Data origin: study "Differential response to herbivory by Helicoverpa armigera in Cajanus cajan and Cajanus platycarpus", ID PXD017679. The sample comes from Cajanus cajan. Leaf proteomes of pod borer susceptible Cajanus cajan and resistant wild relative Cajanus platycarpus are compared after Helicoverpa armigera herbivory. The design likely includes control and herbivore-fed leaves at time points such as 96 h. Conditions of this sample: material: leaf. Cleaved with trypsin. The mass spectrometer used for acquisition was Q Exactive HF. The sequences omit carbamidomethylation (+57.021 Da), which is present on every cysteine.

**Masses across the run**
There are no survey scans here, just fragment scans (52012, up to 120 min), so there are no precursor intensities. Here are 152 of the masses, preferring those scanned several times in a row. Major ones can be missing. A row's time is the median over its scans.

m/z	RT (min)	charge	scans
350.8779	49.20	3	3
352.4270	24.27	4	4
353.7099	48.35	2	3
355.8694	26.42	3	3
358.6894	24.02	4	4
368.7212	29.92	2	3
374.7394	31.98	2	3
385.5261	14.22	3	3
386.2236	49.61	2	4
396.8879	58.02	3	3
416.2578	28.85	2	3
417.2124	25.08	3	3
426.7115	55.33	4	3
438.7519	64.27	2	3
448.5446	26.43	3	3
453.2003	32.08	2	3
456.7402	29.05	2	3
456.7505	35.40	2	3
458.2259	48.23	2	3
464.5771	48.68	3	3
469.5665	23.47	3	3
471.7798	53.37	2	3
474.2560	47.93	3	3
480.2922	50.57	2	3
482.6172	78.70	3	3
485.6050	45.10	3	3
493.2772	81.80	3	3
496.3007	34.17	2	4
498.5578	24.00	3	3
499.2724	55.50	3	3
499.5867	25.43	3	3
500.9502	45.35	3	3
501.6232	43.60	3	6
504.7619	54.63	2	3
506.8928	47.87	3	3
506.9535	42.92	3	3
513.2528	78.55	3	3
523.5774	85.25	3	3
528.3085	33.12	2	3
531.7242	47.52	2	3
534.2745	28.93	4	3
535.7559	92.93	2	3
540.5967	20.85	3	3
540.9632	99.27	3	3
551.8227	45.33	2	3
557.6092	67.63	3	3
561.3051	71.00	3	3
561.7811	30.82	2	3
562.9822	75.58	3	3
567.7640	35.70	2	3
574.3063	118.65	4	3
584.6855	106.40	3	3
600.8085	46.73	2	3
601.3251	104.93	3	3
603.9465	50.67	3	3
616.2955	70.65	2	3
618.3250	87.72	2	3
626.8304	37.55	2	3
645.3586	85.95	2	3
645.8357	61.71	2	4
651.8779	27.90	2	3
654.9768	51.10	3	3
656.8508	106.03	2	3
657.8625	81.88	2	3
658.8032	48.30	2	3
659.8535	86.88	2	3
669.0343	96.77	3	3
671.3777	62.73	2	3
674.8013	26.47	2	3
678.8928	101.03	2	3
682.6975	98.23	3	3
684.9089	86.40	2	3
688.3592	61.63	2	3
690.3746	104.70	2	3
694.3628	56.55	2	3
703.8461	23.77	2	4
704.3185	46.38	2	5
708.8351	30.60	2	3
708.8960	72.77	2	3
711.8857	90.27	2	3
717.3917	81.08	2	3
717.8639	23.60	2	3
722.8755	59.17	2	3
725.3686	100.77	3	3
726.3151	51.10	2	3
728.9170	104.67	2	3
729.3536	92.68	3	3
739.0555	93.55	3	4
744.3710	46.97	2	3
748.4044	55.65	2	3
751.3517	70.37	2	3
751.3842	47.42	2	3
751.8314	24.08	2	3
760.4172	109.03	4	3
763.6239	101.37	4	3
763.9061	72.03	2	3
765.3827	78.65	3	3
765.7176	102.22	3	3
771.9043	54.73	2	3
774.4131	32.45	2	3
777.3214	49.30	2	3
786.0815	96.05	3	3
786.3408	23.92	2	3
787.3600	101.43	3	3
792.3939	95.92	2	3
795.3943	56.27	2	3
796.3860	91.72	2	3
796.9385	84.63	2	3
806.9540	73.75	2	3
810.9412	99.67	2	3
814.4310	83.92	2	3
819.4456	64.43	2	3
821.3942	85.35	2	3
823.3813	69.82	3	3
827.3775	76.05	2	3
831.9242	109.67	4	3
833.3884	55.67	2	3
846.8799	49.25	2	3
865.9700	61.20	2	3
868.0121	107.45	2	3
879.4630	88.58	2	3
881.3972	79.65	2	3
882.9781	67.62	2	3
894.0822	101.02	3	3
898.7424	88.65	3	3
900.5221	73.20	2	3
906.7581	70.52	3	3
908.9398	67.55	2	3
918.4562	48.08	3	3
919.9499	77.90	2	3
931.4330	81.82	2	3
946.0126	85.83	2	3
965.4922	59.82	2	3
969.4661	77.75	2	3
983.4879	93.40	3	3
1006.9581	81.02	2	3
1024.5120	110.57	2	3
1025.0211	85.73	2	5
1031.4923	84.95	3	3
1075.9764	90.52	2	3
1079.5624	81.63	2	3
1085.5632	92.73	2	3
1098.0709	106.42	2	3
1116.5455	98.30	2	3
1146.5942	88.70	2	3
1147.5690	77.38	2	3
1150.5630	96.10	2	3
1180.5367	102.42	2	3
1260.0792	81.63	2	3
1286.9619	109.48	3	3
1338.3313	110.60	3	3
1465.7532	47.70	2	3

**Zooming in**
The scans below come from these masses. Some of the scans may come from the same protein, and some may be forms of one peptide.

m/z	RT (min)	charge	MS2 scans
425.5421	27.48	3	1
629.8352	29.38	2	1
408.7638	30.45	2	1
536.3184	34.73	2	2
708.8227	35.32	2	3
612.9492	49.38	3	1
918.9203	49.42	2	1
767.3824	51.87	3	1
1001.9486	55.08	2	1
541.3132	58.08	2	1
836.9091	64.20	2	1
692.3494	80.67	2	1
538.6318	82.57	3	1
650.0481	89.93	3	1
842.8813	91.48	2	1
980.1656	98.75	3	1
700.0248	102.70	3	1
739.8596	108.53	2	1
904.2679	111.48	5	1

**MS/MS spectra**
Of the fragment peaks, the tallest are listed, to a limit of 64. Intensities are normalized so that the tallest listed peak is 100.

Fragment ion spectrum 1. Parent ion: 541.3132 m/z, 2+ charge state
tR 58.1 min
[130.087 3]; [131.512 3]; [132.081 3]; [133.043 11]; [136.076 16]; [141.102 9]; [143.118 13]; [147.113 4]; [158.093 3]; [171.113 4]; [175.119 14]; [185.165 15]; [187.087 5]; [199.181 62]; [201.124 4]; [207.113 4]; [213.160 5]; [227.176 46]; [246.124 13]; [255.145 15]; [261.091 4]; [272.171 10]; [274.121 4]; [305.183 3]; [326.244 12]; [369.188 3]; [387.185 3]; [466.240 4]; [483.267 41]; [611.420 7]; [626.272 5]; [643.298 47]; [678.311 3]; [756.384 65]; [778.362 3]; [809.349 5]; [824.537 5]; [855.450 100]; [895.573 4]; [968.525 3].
Likeliest peptide: IIVICPNPR
Estimated confidence: high, 99%
Protein: Large ribosomal subunit protein bL36c (rpl36, A0A1D8DAT3)
Peak identities:
855.450 y7
756.384 y6
199.181 a2
643.298 y5
227.176 b2
483.267 y4
255.145 y2-NH3
185.165 int(IV-CO)
175.119 y1
326.244 b3
133.043 Imm-C(cam)
272.171 y2
213.160 int(IV)
626.272 y5-NH3
274.121 int(IC)
466.240 y4-NH3
369.188 y3-NH3
968.525 y8
158.093 y1-NH3

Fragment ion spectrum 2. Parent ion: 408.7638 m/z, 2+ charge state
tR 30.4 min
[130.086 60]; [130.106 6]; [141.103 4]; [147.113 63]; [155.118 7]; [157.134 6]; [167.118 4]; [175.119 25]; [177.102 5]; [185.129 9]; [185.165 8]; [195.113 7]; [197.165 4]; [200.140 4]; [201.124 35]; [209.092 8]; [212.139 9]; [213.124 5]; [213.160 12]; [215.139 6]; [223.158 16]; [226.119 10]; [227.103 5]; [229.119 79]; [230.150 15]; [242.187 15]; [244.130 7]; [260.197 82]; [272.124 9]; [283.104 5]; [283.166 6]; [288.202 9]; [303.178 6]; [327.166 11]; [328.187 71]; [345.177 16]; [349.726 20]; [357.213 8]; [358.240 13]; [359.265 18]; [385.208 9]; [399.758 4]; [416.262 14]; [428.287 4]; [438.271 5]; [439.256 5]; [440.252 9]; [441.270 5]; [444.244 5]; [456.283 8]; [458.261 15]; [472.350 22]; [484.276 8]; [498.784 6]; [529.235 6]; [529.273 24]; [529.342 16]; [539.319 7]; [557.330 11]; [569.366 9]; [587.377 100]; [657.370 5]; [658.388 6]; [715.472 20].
Likeliest peptide: TKDLVLK
Estimated confidence: high, 99%
Protein: NADH dehydrogenase [ubiquinone] flavoprotein 1, mitochondrial (KK1_041743, A0A151R3L1)
Peak identities:
587.377 y5
260.197 y2
229.119 int(DL)
328.187 int(DLV)
147.113 y1
130.086 y1-NH3
201.124 int(DL-CO)
472.350 y4
715.472 y6
349.726 y6-NH3(2+)
359.265 y3
345.177 b3
458.261 b4
230.150 b2
242.187 y2-H2O
358.240 y6(2+)
213.160 int(LV)
557.330 b5
327.166 b3-H2O
569.366 y5-H2O
212.139 b2-H2O
440.252 b4-H2O
185.165 int(LV-CO)
456.283 int(KDLV)
357.213 int(KDL)
244.130 int(KD)
539.319 b5-H2O
441.270 int(DLVL)
213.124 b2-NH3
399.758 precursor-H2O(2+)

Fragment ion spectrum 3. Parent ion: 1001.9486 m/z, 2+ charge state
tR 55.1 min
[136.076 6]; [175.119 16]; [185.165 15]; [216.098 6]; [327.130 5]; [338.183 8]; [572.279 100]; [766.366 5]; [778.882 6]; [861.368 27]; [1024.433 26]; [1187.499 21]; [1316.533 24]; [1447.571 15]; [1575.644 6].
Likeliest peptide: VLSQQMEYYSSDPNADR
Estimated confidence: high, 99%
Protein: Vesicle-associated membrane protein 711 family (KK1_005865, A0A151U1Q0)
Peak identities:
572.279 y5
861.368 y8
1024.433 y9
1316.533 y11
1187.499 y10
175.119 y1
185.165 a2
1447.571 y12
1575.644 y13
216.098 int(SQ)
136.076 Imm-Y
327.130 int(DPN)

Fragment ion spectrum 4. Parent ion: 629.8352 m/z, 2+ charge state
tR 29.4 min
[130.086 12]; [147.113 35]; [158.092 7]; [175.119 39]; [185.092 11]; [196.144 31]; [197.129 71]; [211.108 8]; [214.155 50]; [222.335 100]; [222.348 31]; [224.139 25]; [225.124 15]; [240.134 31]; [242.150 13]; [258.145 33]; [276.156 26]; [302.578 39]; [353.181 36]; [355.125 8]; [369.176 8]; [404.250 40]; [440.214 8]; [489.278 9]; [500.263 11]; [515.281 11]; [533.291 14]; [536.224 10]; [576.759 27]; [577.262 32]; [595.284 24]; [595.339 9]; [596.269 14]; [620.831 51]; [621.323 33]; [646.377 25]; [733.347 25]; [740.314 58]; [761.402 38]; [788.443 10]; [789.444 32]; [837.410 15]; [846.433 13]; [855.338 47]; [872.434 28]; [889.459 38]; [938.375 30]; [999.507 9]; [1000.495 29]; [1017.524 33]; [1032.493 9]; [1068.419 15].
Likeliest peptide: QLQQDIEKEK
Estimated confidence: high, 99%
Protein: Naringenin,2-oxoglutarate 3-dioxygenase (KK1_040575, A0A151R6E9)
Peak identities:
620.831 precursor-H2O(2+)
214.155 a2
404.250 y3
889.459 y7
761.402 y6
353.181 b3-NH3
147.113 y1
258.145 y2-H2O
621.323 precursor-NH3(2+)
1017.524 y8
1000.495 y8-NH3
872.434 y7-NH3
276.156 y2
646.377 y5
224.139 b2-H2O
595.284 b5-H2O
837.410 b7-H2O
225.124 b2-NH3
596.269 b5-NH3
533.291 y4
242.150 b2
130.086 y1-NH3
500.263 y8-H2O(2+)
515.281 y4-H2O
999.507 y8-H2O
Another precursor seems to contribute: LNDAIEDEGKR/2 at m/z 630.31, with y1 175.119, y4 489.278, y6 733.347, y7 846.433, y9 1032.493

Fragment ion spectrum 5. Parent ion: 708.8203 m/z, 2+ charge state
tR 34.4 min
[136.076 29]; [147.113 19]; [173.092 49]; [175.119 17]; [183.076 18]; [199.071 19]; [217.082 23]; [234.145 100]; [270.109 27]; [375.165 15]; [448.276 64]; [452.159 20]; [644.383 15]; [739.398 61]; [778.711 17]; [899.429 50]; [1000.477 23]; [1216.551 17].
Likeliest peptide: EASETCYQTISK
Estimated confidence: high, 99%
Protein: Lysosomal Pro-X carboxypeptidase (KK1_026339, A0A151SAM3)
Peak identities:
234.145 y2
448.276 y4
739.398 y6
899.429 y7
173.092 a2
136.076 Imm-Y
270.109 b3-H2O
1000.477 y8
217.082 int(SE)
452.159 int(CYQ)
199.071 int(SE-H2O)
147.113 y1
183.076 b2-H2O
1216.551 y10

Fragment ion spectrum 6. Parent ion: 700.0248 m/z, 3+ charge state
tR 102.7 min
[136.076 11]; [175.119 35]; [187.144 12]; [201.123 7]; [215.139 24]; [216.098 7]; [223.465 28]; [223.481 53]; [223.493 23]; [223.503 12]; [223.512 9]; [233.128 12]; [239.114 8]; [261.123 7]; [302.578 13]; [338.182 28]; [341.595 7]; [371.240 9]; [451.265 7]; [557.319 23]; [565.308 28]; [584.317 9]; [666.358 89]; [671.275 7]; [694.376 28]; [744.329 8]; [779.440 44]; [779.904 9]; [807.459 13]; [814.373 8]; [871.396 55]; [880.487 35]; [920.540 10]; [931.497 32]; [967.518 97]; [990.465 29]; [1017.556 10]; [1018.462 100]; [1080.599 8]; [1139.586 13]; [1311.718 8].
Likeliest peptide: FVTHVDDGFISTLTNLYR
Estimated confidence: high, 99%
Protein: Methyltransferase type 11 domain-containing protein (KK1_017880, A0A151T8H1)
Peak identities:
1018.462 b9
967.518 y8
666.358 y5
871.396 b8
779.440 y6
175.119 y1
880.487 y7
990.465 a9
565.308 y4
338.182 y2
215.139 int(TL)
187.144 int(TL-CO)
136.076 Imm-Y
584.317 b5
1080.599 y9
814.373 b7
239.114 int(TH)
216.098 int(TN)
451.265 y3
201.123 int(VT)
Another precursor seems to contribute: KLGVEYVDLYLIHWPVR/3 at m/z 700.73, with y3 371.240, y4 557.319, y5 694.376, y6 807.459, y7 920.540, b9 1017.556, y10 1311.718

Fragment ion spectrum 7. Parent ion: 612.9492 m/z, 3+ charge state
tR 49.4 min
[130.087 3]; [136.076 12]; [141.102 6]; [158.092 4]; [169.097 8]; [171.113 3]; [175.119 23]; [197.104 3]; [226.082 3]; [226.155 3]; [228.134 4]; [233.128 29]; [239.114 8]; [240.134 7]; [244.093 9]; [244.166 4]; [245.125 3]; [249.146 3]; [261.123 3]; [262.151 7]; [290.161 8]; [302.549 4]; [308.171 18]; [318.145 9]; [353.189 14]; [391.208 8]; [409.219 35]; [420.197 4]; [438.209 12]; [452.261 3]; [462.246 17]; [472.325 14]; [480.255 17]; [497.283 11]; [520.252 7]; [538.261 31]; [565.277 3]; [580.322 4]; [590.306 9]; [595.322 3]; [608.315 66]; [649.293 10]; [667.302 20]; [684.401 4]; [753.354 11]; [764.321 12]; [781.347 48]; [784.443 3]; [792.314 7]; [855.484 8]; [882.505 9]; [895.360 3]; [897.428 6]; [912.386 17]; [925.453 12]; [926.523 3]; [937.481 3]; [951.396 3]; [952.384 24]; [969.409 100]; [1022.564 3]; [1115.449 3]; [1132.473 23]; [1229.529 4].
Likeliest peptide: AVHTAQPYGMNEEFSR
Estimated confidence: high, 99%
Protein: Vesicle-associated membrane protein 711 family (KK1_005865, A0A151U1Q0)
Peak identities:
969.409 y8
608.315 b6
781.347 y6
409.219 b4
538.261 y4
952.384 y8-NH3
175.119 y1
1132.473 y9
667.302 y5
308.171 b3
480.255 b5
912.386 y7
462.246 b5-H2O
353.189 b7(2+)
136.076 Imm-Y
438.209 int(HTAQ)
925.453 b9
764.321 y6-NH3
649.293 y5-H2O
318.145 int(PYG)
590.306 b6-H2O
244.093 int(NE)
239.114 int(HT)
391.208 b4-H2O
290.161 b3-H2O
262.151 y2
520.252 y4-H2O
158.092 y1-NH3
580.322 a6
1229.529 y10
245.125 y2-NH3
261.123 y4-NH3(2+)
895.360 y7-NH3
171.113 b2
1115.449 y9-NH3
226.082 int(NE-H2O)
951.396 y8-H2O
452.261 a5

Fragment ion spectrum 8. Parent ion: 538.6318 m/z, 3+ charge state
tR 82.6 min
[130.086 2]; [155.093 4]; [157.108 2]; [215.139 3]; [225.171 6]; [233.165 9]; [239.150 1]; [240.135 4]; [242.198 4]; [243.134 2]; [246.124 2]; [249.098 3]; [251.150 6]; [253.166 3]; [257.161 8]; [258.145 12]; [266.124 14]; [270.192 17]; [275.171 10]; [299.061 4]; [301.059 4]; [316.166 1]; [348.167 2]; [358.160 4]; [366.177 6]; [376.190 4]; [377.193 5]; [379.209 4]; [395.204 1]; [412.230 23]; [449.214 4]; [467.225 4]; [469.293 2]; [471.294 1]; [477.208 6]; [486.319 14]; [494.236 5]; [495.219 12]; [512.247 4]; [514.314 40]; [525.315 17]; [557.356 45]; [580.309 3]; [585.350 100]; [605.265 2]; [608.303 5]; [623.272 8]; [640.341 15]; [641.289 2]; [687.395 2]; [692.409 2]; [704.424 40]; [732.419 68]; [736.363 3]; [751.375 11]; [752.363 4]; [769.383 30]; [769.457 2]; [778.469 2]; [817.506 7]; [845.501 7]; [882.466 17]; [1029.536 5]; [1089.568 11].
Likeliest peptide: RLPFAFLEDIHQK
Estimated confidence: high, 99%
Protein: Vesicle-associated membrane protein 711 family (KK1_005865, A0A151U1Q0)
Peak identities:
585.350 b5
732.419 b6
557.356 a5
704.424 a6
514.314 b4
769.383 y6
412.230 y3
270.192 b2
525.315 y4
882.466 y7
640.341 y5
266.124 int(HQ)
486.319 a4
495.219 int(EDIH)
258.145 y2-NH3
1089.568 b9
751.375 y6-H2O
275.171 y2
257.161 y2-H2O
845.501 b7
817.506 a7
366.177 int(DIH)
251.150 int(IH)
1029.536 y8
494.236 int(DIHQ)
358.160 int(LED)
242.198 a2
379.209 int(IHQ)
752.363 y6-NH3
376.190 y6-H2O(2+)
215.139 int(LE-CO)
253.166 b2-NH3
243.134 int(LE)
130.086 y1-NH3
395.204 y3-NH3
316.166 int(PFA)

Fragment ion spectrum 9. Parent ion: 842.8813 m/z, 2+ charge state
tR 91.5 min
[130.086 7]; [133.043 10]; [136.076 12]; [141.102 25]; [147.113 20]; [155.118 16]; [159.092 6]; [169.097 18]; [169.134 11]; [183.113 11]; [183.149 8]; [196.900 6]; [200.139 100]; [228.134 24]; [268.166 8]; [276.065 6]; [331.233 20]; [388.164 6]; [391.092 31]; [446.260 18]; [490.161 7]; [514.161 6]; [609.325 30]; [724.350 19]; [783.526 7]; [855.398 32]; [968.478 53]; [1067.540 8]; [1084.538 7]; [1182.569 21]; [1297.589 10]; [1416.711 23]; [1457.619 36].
Likeliest peptide: NICDDVLMDYDALK
Estimated confidence: high, 99%
Protein: NADH dehydrogenase [ubiquinone] flavoprotein 1, mitochondrial (KK1_041743, A0A151R3L1)
Peak identities:
200.139 a2
968.478 y8
1457.619 y12
855.398 y7
391.092 int(CDD)
609.325 y5
228.134 b2
1182.569 y10
331.233 y3
147.113 y1
724.350 y6
446.260 y4
136.076 Imm-Y
1297.589 y11
133.043 Imm-C(cam)
1067.540 y9
490.161 int(CDDV)
130.086 y1-NH3
276.065 int(CD)
388.164 b3

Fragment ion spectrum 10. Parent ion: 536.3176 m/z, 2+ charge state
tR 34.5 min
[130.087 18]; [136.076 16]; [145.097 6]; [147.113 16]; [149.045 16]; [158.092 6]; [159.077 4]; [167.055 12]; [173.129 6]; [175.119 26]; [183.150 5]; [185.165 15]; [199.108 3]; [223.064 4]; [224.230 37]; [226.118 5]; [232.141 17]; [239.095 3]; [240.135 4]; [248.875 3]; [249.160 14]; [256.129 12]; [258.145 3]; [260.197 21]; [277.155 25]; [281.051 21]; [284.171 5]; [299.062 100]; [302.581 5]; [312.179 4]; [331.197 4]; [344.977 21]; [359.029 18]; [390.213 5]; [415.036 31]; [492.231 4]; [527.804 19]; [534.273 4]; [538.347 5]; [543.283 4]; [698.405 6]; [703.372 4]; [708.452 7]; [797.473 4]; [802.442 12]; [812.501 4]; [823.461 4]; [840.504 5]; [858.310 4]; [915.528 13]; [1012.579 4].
Likeliest peptide: RLVLTQEGR
Estimated confidence: high, 99%
Protein: Methyltransferase type 11 domain-containing protein (KK1_017880, A0A151T8H1)
Peak identities:
175.119 y1
527.804 precursor-NH3(2+)
232.141 y2
915.528 y8
802.442 y7
158.092 y1-NH3
703.372 y6
823.461 b7-NH3

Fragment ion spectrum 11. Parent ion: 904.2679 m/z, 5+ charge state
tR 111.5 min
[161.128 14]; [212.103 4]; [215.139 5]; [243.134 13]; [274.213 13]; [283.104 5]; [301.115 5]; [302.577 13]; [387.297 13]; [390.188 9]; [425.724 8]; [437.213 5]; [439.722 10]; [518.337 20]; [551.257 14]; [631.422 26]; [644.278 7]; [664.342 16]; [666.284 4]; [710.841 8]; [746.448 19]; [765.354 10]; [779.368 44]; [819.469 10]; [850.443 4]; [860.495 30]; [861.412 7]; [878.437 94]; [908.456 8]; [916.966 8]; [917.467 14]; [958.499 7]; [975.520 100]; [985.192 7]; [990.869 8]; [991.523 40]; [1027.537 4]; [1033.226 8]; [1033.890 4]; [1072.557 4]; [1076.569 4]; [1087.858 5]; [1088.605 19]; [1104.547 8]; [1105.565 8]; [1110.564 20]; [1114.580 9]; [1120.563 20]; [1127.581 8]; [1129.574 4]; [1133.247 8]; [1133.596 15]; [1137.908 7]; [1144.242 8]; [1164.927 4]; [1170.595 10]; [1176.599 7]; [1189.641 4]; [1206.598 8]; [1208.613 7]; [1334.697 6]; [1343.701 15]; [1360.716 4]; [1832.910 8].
Likeliest peptide: unassigned

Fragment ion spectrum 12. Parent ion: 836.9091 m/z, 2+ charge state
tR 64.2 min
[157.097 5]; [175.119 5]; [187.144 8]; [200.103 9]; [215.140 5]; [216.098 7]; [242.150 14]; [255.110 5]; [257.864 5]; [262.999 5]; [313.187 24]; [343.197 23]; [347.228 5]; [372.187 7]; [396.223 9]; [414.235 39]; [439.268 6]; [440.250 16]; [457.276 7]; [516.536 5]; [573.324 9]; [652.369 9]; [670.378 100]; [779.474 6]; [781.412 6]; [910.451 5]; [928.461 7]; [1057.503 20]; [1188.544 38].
Likeliest peptide: VGTNIMEEEPPESLK
Estimated confidence: high, 99%
Protein: Gamma-glutamylcyclotransferase AIG2-like domain-containing protein (KK1_004425, A0A151STH3)
Peak identities:
670.378 y6
1188.544 y10
1057.503 y9
573.324 y5
652.369 y6-H2O
928.461 y8
216.098 int(TN)
372.187 b4
781.412 y7-H2O
910.451 y8-H2O
157.097 b2
347.228 y3

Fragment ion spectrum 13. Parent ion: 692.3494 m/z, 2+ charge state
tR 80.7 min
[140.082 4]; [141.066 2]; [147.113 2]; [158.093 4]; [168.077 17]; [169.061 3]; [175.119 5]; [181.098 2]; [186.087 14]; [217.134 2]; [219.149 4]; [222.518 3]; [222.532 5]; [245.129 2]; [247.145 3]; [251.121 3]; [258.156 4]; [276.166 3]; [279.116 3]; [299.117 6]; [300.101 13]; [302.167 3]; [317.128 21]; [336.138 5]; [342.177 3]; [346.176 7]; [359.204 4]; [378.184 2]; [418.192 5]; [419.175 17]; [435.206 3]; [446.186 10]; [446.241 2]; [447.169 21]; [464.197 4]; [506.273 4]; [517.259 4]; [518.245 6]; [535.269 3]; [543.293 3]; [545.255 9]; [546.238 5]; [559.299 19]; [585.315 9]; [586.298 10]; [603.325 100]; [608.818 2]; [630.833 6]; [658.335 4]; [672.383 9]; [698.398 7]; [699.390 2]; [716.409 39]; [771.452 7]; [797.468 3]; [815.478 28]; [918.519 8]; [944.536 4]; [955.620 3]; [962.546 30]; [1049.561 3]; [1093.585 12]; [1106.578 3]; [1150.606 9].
Likeliest peptide: none found

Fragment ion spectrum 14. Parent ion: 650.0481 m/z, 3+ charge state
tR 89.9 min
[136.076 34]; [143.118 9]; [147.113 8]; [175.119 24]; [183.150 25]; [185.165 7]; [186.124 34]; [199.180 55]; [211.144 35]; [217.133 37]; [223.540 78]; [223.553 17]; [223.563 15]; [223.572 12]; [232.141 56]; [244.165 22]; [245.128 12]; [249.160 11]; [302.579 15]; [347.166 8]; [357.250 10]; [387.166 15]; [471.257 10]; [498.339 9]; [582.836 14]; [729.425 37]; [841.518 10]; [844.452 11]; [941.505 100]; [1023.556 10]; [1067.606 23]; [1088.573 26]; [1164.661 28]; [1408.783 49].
Likeliest peptide: LIGAGKPFPPEIETPLLR
Estimated confidence: fairly high, 90%
Protein: Copper transport protein (KK1_032851, A0A151RSY0)
Peak identities:
199.180 a2
1408.783 y12
1164.661 y10
175.119 y1
1067.606 y9
582.836 y10(2+)
841.518 y7
498.339 y4

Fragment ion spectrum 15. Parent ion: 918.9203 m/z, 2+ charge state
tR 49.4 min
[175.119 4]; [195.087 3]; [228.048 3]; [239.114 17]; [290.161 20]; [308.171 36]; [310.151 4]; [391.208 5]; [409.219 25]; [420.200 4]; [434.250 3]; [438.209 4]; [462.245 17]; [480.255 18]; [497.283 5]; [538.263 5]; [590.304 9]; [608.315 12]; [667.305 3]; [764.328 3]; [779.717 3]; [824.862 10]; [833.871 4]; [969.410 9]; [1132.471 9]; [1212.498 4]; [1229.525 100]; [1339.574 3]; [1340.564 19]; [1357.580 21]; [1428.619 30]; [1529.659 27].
The same neutral mass as scan 7, at another charge and at about the same time. Shared peaks include that scan's b5, b6, y1, y4, y5, y8, y9 and y10.
Likeliest peptide: AVHTAQPYGMNEEFSR
Estimated confidence: high, 99%
Protein: Vesicle-associated membrane protein 711 family (KK1_005865, A0A151U1Q0)
Peak identities:
1229.525 y10
308.171 b3
1428.619 b13
1529.659 y13
409.219 b4
1357.580 y11
290.161 b3-H2O
1340.564 y11-NH3
480.255 b5
462.245 b5-H2O
239.114 int(HT)
608.315 b6
824.862 y14-H2O(2+)
969.410 y8
590.304 b6-H2O
1132.471 y9
391.208 b4-H2O
538.263 y4
1212.498 y10-NH3
833.871 y14(2+)
310.151 int(HTA)
438.209 int(HTAQ)
175.119 y1
1339.574 y11-H2O
764.328 y6-NH3
667.305 y5

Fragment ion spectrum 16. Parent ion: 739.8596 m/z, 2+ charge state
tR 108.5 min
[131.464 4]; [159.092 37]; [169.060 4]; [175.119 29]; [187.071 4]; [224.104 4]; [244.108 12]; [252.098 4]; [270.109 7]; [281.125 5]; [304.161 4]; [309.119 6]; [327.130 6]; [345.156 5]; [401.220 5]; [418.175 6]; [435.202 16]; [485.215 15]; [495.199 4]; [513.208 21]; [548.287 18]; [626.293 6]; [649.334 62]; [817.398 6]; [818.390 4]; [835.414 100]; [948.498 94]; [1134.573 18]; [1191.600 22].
Likeliest peptide: EGTGWLWTIMER
Estimated confidence: high, 99%
Protein: NADH dehydrogenase [ubiquinone] flavoprotein 1, mitochondrial (KK1_041743, A0A151R3L1)
Peak identities:
835.414 y6
948.498 y7
649.334 y5
159.092 Imm-W
175.119 y1
1191.600 y9
513.208 b5-H2O
548.287 y4
1134.573 y8
435.202 y3
244.108 int(GW)
270.109 b3-H2O
327.130 b4-H2O
418.175 y3-NH3
626.293 b6-H2O
817.398 y6-H2O
345.156 int(TGW)
401.220 int(LWT)
304.161 y2
169.060 b2-H2O
818.390 y6-NH3
187.071 b2

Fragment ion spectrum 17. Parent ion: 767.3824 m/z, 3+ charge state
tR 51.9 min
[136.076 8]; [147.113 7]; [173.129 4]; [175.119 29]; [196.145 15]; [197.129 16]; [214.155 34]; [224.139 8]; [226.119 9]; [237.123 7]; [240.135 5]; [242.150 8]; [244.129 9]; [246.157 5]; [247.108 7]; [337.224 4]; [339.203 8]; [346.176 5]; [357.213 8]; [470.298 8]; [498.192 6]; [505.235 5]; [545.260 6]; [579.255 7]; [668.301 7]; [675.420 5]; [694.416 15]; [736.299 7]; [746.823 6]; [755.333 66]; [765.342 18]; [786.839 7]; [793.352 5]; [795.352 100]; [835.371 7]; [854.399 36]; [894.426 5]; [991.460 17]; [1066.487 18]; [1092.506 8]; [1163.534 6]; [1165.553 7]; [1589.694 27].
Likeliest peptide: QILDKIPGNNDTHVSYSQDR
Estimated confidence: high, 99%
Protein: Vesicle-associated membrane protein 711 family (KK1_005865, A0A151U1Q0)
Peak identities:
795.352 y14(2+)
755.333 y6
854.399 y7
214.155 a2
175.119 y1
1589.694 y14
991.460 y8
694.416 b6-NH3
244.129 int(DK)
357.213 int(LDK)
136.076 Imm-Y
242.150 b2
470.298 int(ILDK)
1092.506 y9
224.139 b2-H2O
668.301 y5
786.839 y14-NH3(2+)
746.823 y13(2+)
498.192 int(PGNND)
505.235 y4
337.224 b3-H2O

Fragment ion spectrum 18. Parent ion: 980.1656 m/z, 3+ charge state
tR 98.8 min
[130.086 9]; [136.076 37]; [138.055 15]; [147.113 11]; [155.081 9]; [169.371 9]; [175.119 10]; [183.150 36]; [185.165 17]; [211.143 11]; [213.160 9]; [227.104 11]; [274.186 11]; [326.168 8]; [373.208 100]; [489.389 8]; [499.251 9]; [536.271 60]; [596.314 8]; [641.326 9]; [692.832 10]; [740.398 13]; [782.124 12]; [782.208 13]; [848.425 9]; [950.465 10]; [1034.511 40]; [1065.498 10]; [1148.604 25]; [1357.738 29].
Likeliest peptide: unknown

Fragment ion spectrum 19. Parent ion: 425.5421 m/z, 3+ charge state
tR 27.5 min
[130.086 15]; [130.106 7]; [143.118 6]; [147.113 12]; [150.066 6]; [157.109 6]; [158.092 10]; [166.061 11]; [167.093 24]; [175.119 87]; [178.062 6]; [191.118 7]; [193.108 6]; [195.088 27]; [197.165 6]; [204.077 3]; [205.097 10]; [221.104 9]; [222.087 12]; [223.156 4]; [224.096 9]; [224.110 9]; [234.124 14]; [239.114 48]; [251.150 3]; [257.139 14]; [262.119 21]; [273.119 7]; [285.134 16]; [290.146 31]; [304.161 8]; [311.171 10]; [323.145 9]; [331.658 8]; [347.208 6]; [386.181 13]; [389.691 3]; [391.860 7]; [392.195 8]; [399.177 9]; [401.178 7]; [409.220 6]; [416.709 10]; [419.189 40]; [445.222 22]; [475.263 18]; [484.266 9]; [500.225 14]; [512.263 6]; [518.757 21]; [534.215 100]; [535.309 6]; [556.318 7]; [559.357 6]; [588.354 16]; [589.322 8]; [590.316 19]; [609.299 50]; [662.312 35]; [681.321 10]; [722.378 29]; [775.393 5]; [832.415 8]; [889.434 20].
Likeliest peptide: THFGGLKDEDR
Estimated confidence: high, 99%
Protein: NADH dehydrogenase [ubiquinone] flavoprotein 1, mitochondrial (KK1_041743, A0A151R3L1)
Peak identities:
534.215 y4
175.119 y1
239.114 b2
419.189 y3
662.312 y5
290.146 y2
445.222 y8(2+)
262.119 int(FGG)
518.757 y9(2+)
889.434 y8
285.134 int(HF)
500.225 b5
257.139 int(HF-CO)
386.181 b3
158.092 y1-NH3
416.709 y7(2+)
205.097 int(FG)
323.145 y5-NH3(2+)
221.104 b2-H2O
399.177 int(HFGG)
392.195 y10(3+) isotope
832.415 y7
331.658 y5(2+)
391.860 y10(3+)
273.119 y2-NH3
401.178 y3-H2O
157.109 y1-H2O
775.393 y6

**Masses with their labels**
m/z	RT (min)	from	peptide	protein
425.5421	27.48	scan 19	THFGGLKDEDR	NADH dehydrogenase [ubiquinone] flavoprotein 1, mitochondrial (A0A151R3L1)
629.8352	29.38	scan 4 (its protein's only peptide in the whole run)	QLQQDIEKEK	Naringenin,2-oxoglutarate 3-dioxygenase (A0A151R6E9) (rests on one peptide)
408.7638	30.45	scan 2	TKDLVLK	NADH dehydrogenase [ubiquinone] flavoprotein 1, mitochondrial (A0A151R3L1)
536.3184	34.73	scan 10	RLVLTQEGR	Methyltransferase type 11 domain-containing protein (A0A151T8H1)
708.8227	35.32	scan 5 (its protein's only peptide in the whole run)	EASETCYQTISK	Lysosomal Pro-X carboxypeptidase (A0A151SAM3) (rests on one peptide)
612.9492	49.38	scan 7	AVHTAQPYGMNEEFSR	Vesicle-associated membrane protein 711 family (A0A151U1Q0)
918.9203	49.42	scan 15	AVHTAQPYGMNEEFSR	Vesicle-associated membrane protein 711 family (A0A151U1Q0)
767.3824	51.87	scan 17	QILDKIPGNNDTHVSYSQDR	Vesicle-associated membrane protein 711 family (A0A151U1Q0)
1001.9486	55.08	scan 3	VLSQQMEYYSSDPNADR	Vesicle-associated membrane protein 711 family (A0A151U1Q0)
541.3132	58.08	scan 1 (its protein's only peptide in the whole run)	IIVICPNPR	rpl36 (rests on one peptide)
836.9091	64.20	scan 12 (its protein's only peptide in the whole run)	VGTNIMEEEPPESLK	Gamma-glutamylcyclotransferase AIG2-like domain-containing protein (A0A151STH3) (rests on one peptide)
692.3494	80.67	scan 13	not assigned	-
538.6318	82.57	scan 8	RLPFAFLEDIHQK	Vesicle-associated membrane protein 711 family (A0A151U1Q0)
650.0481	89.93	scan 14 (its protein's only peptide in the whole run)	LIGAGKPFPPEIETPLLR	Copper transport protein (A0A151RSY0) (rests on one peptide)
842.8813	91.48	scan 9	NICDDVLMDYDALK	NADH dehydrogenase [ubiquinone] flavoprotein 1, mitochondrial (A0A151R3L1)
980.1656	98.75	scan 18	not assigned	-
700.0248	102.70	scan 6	FVTHVDDGFISTLTNLYR	Methyltransferase type 11 domain-containing protein (A0A151T8H1)
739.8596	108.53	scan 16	EGTGWLWTIMER	NADH dehydrogenase [ubiquinone] flavoprotein 1, mitochondrial (A0A151R3L1)
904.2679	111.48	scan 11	not assigned	-

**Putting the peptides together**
- Scans 2, 9, 16 and 19: 4 peptides of NADH dehydrogenase [ubiquinone] flavoprotein 1, mitochondrial (KK1_041743, A0A151R3L1). These scans cover residues 49-59, 84-90, 349-362 and 406-417 of its 482 residues.
- Scans 3, 7, 8, 15 and 17: 4 peptides of Vesicle-associated membrane protein 711 family (KK1_005865, A0A151U1Q0). These scans cover residues 31-50, 74-86 and 94-126 of its 247 residues.
- Scans 6 and 10: 2 peptides of Methyltransferase type 11 domain-containing protein (KK1_017880, A0A151T8H1). These scans cover residues 43-51 and 68-85 of its 272 residues.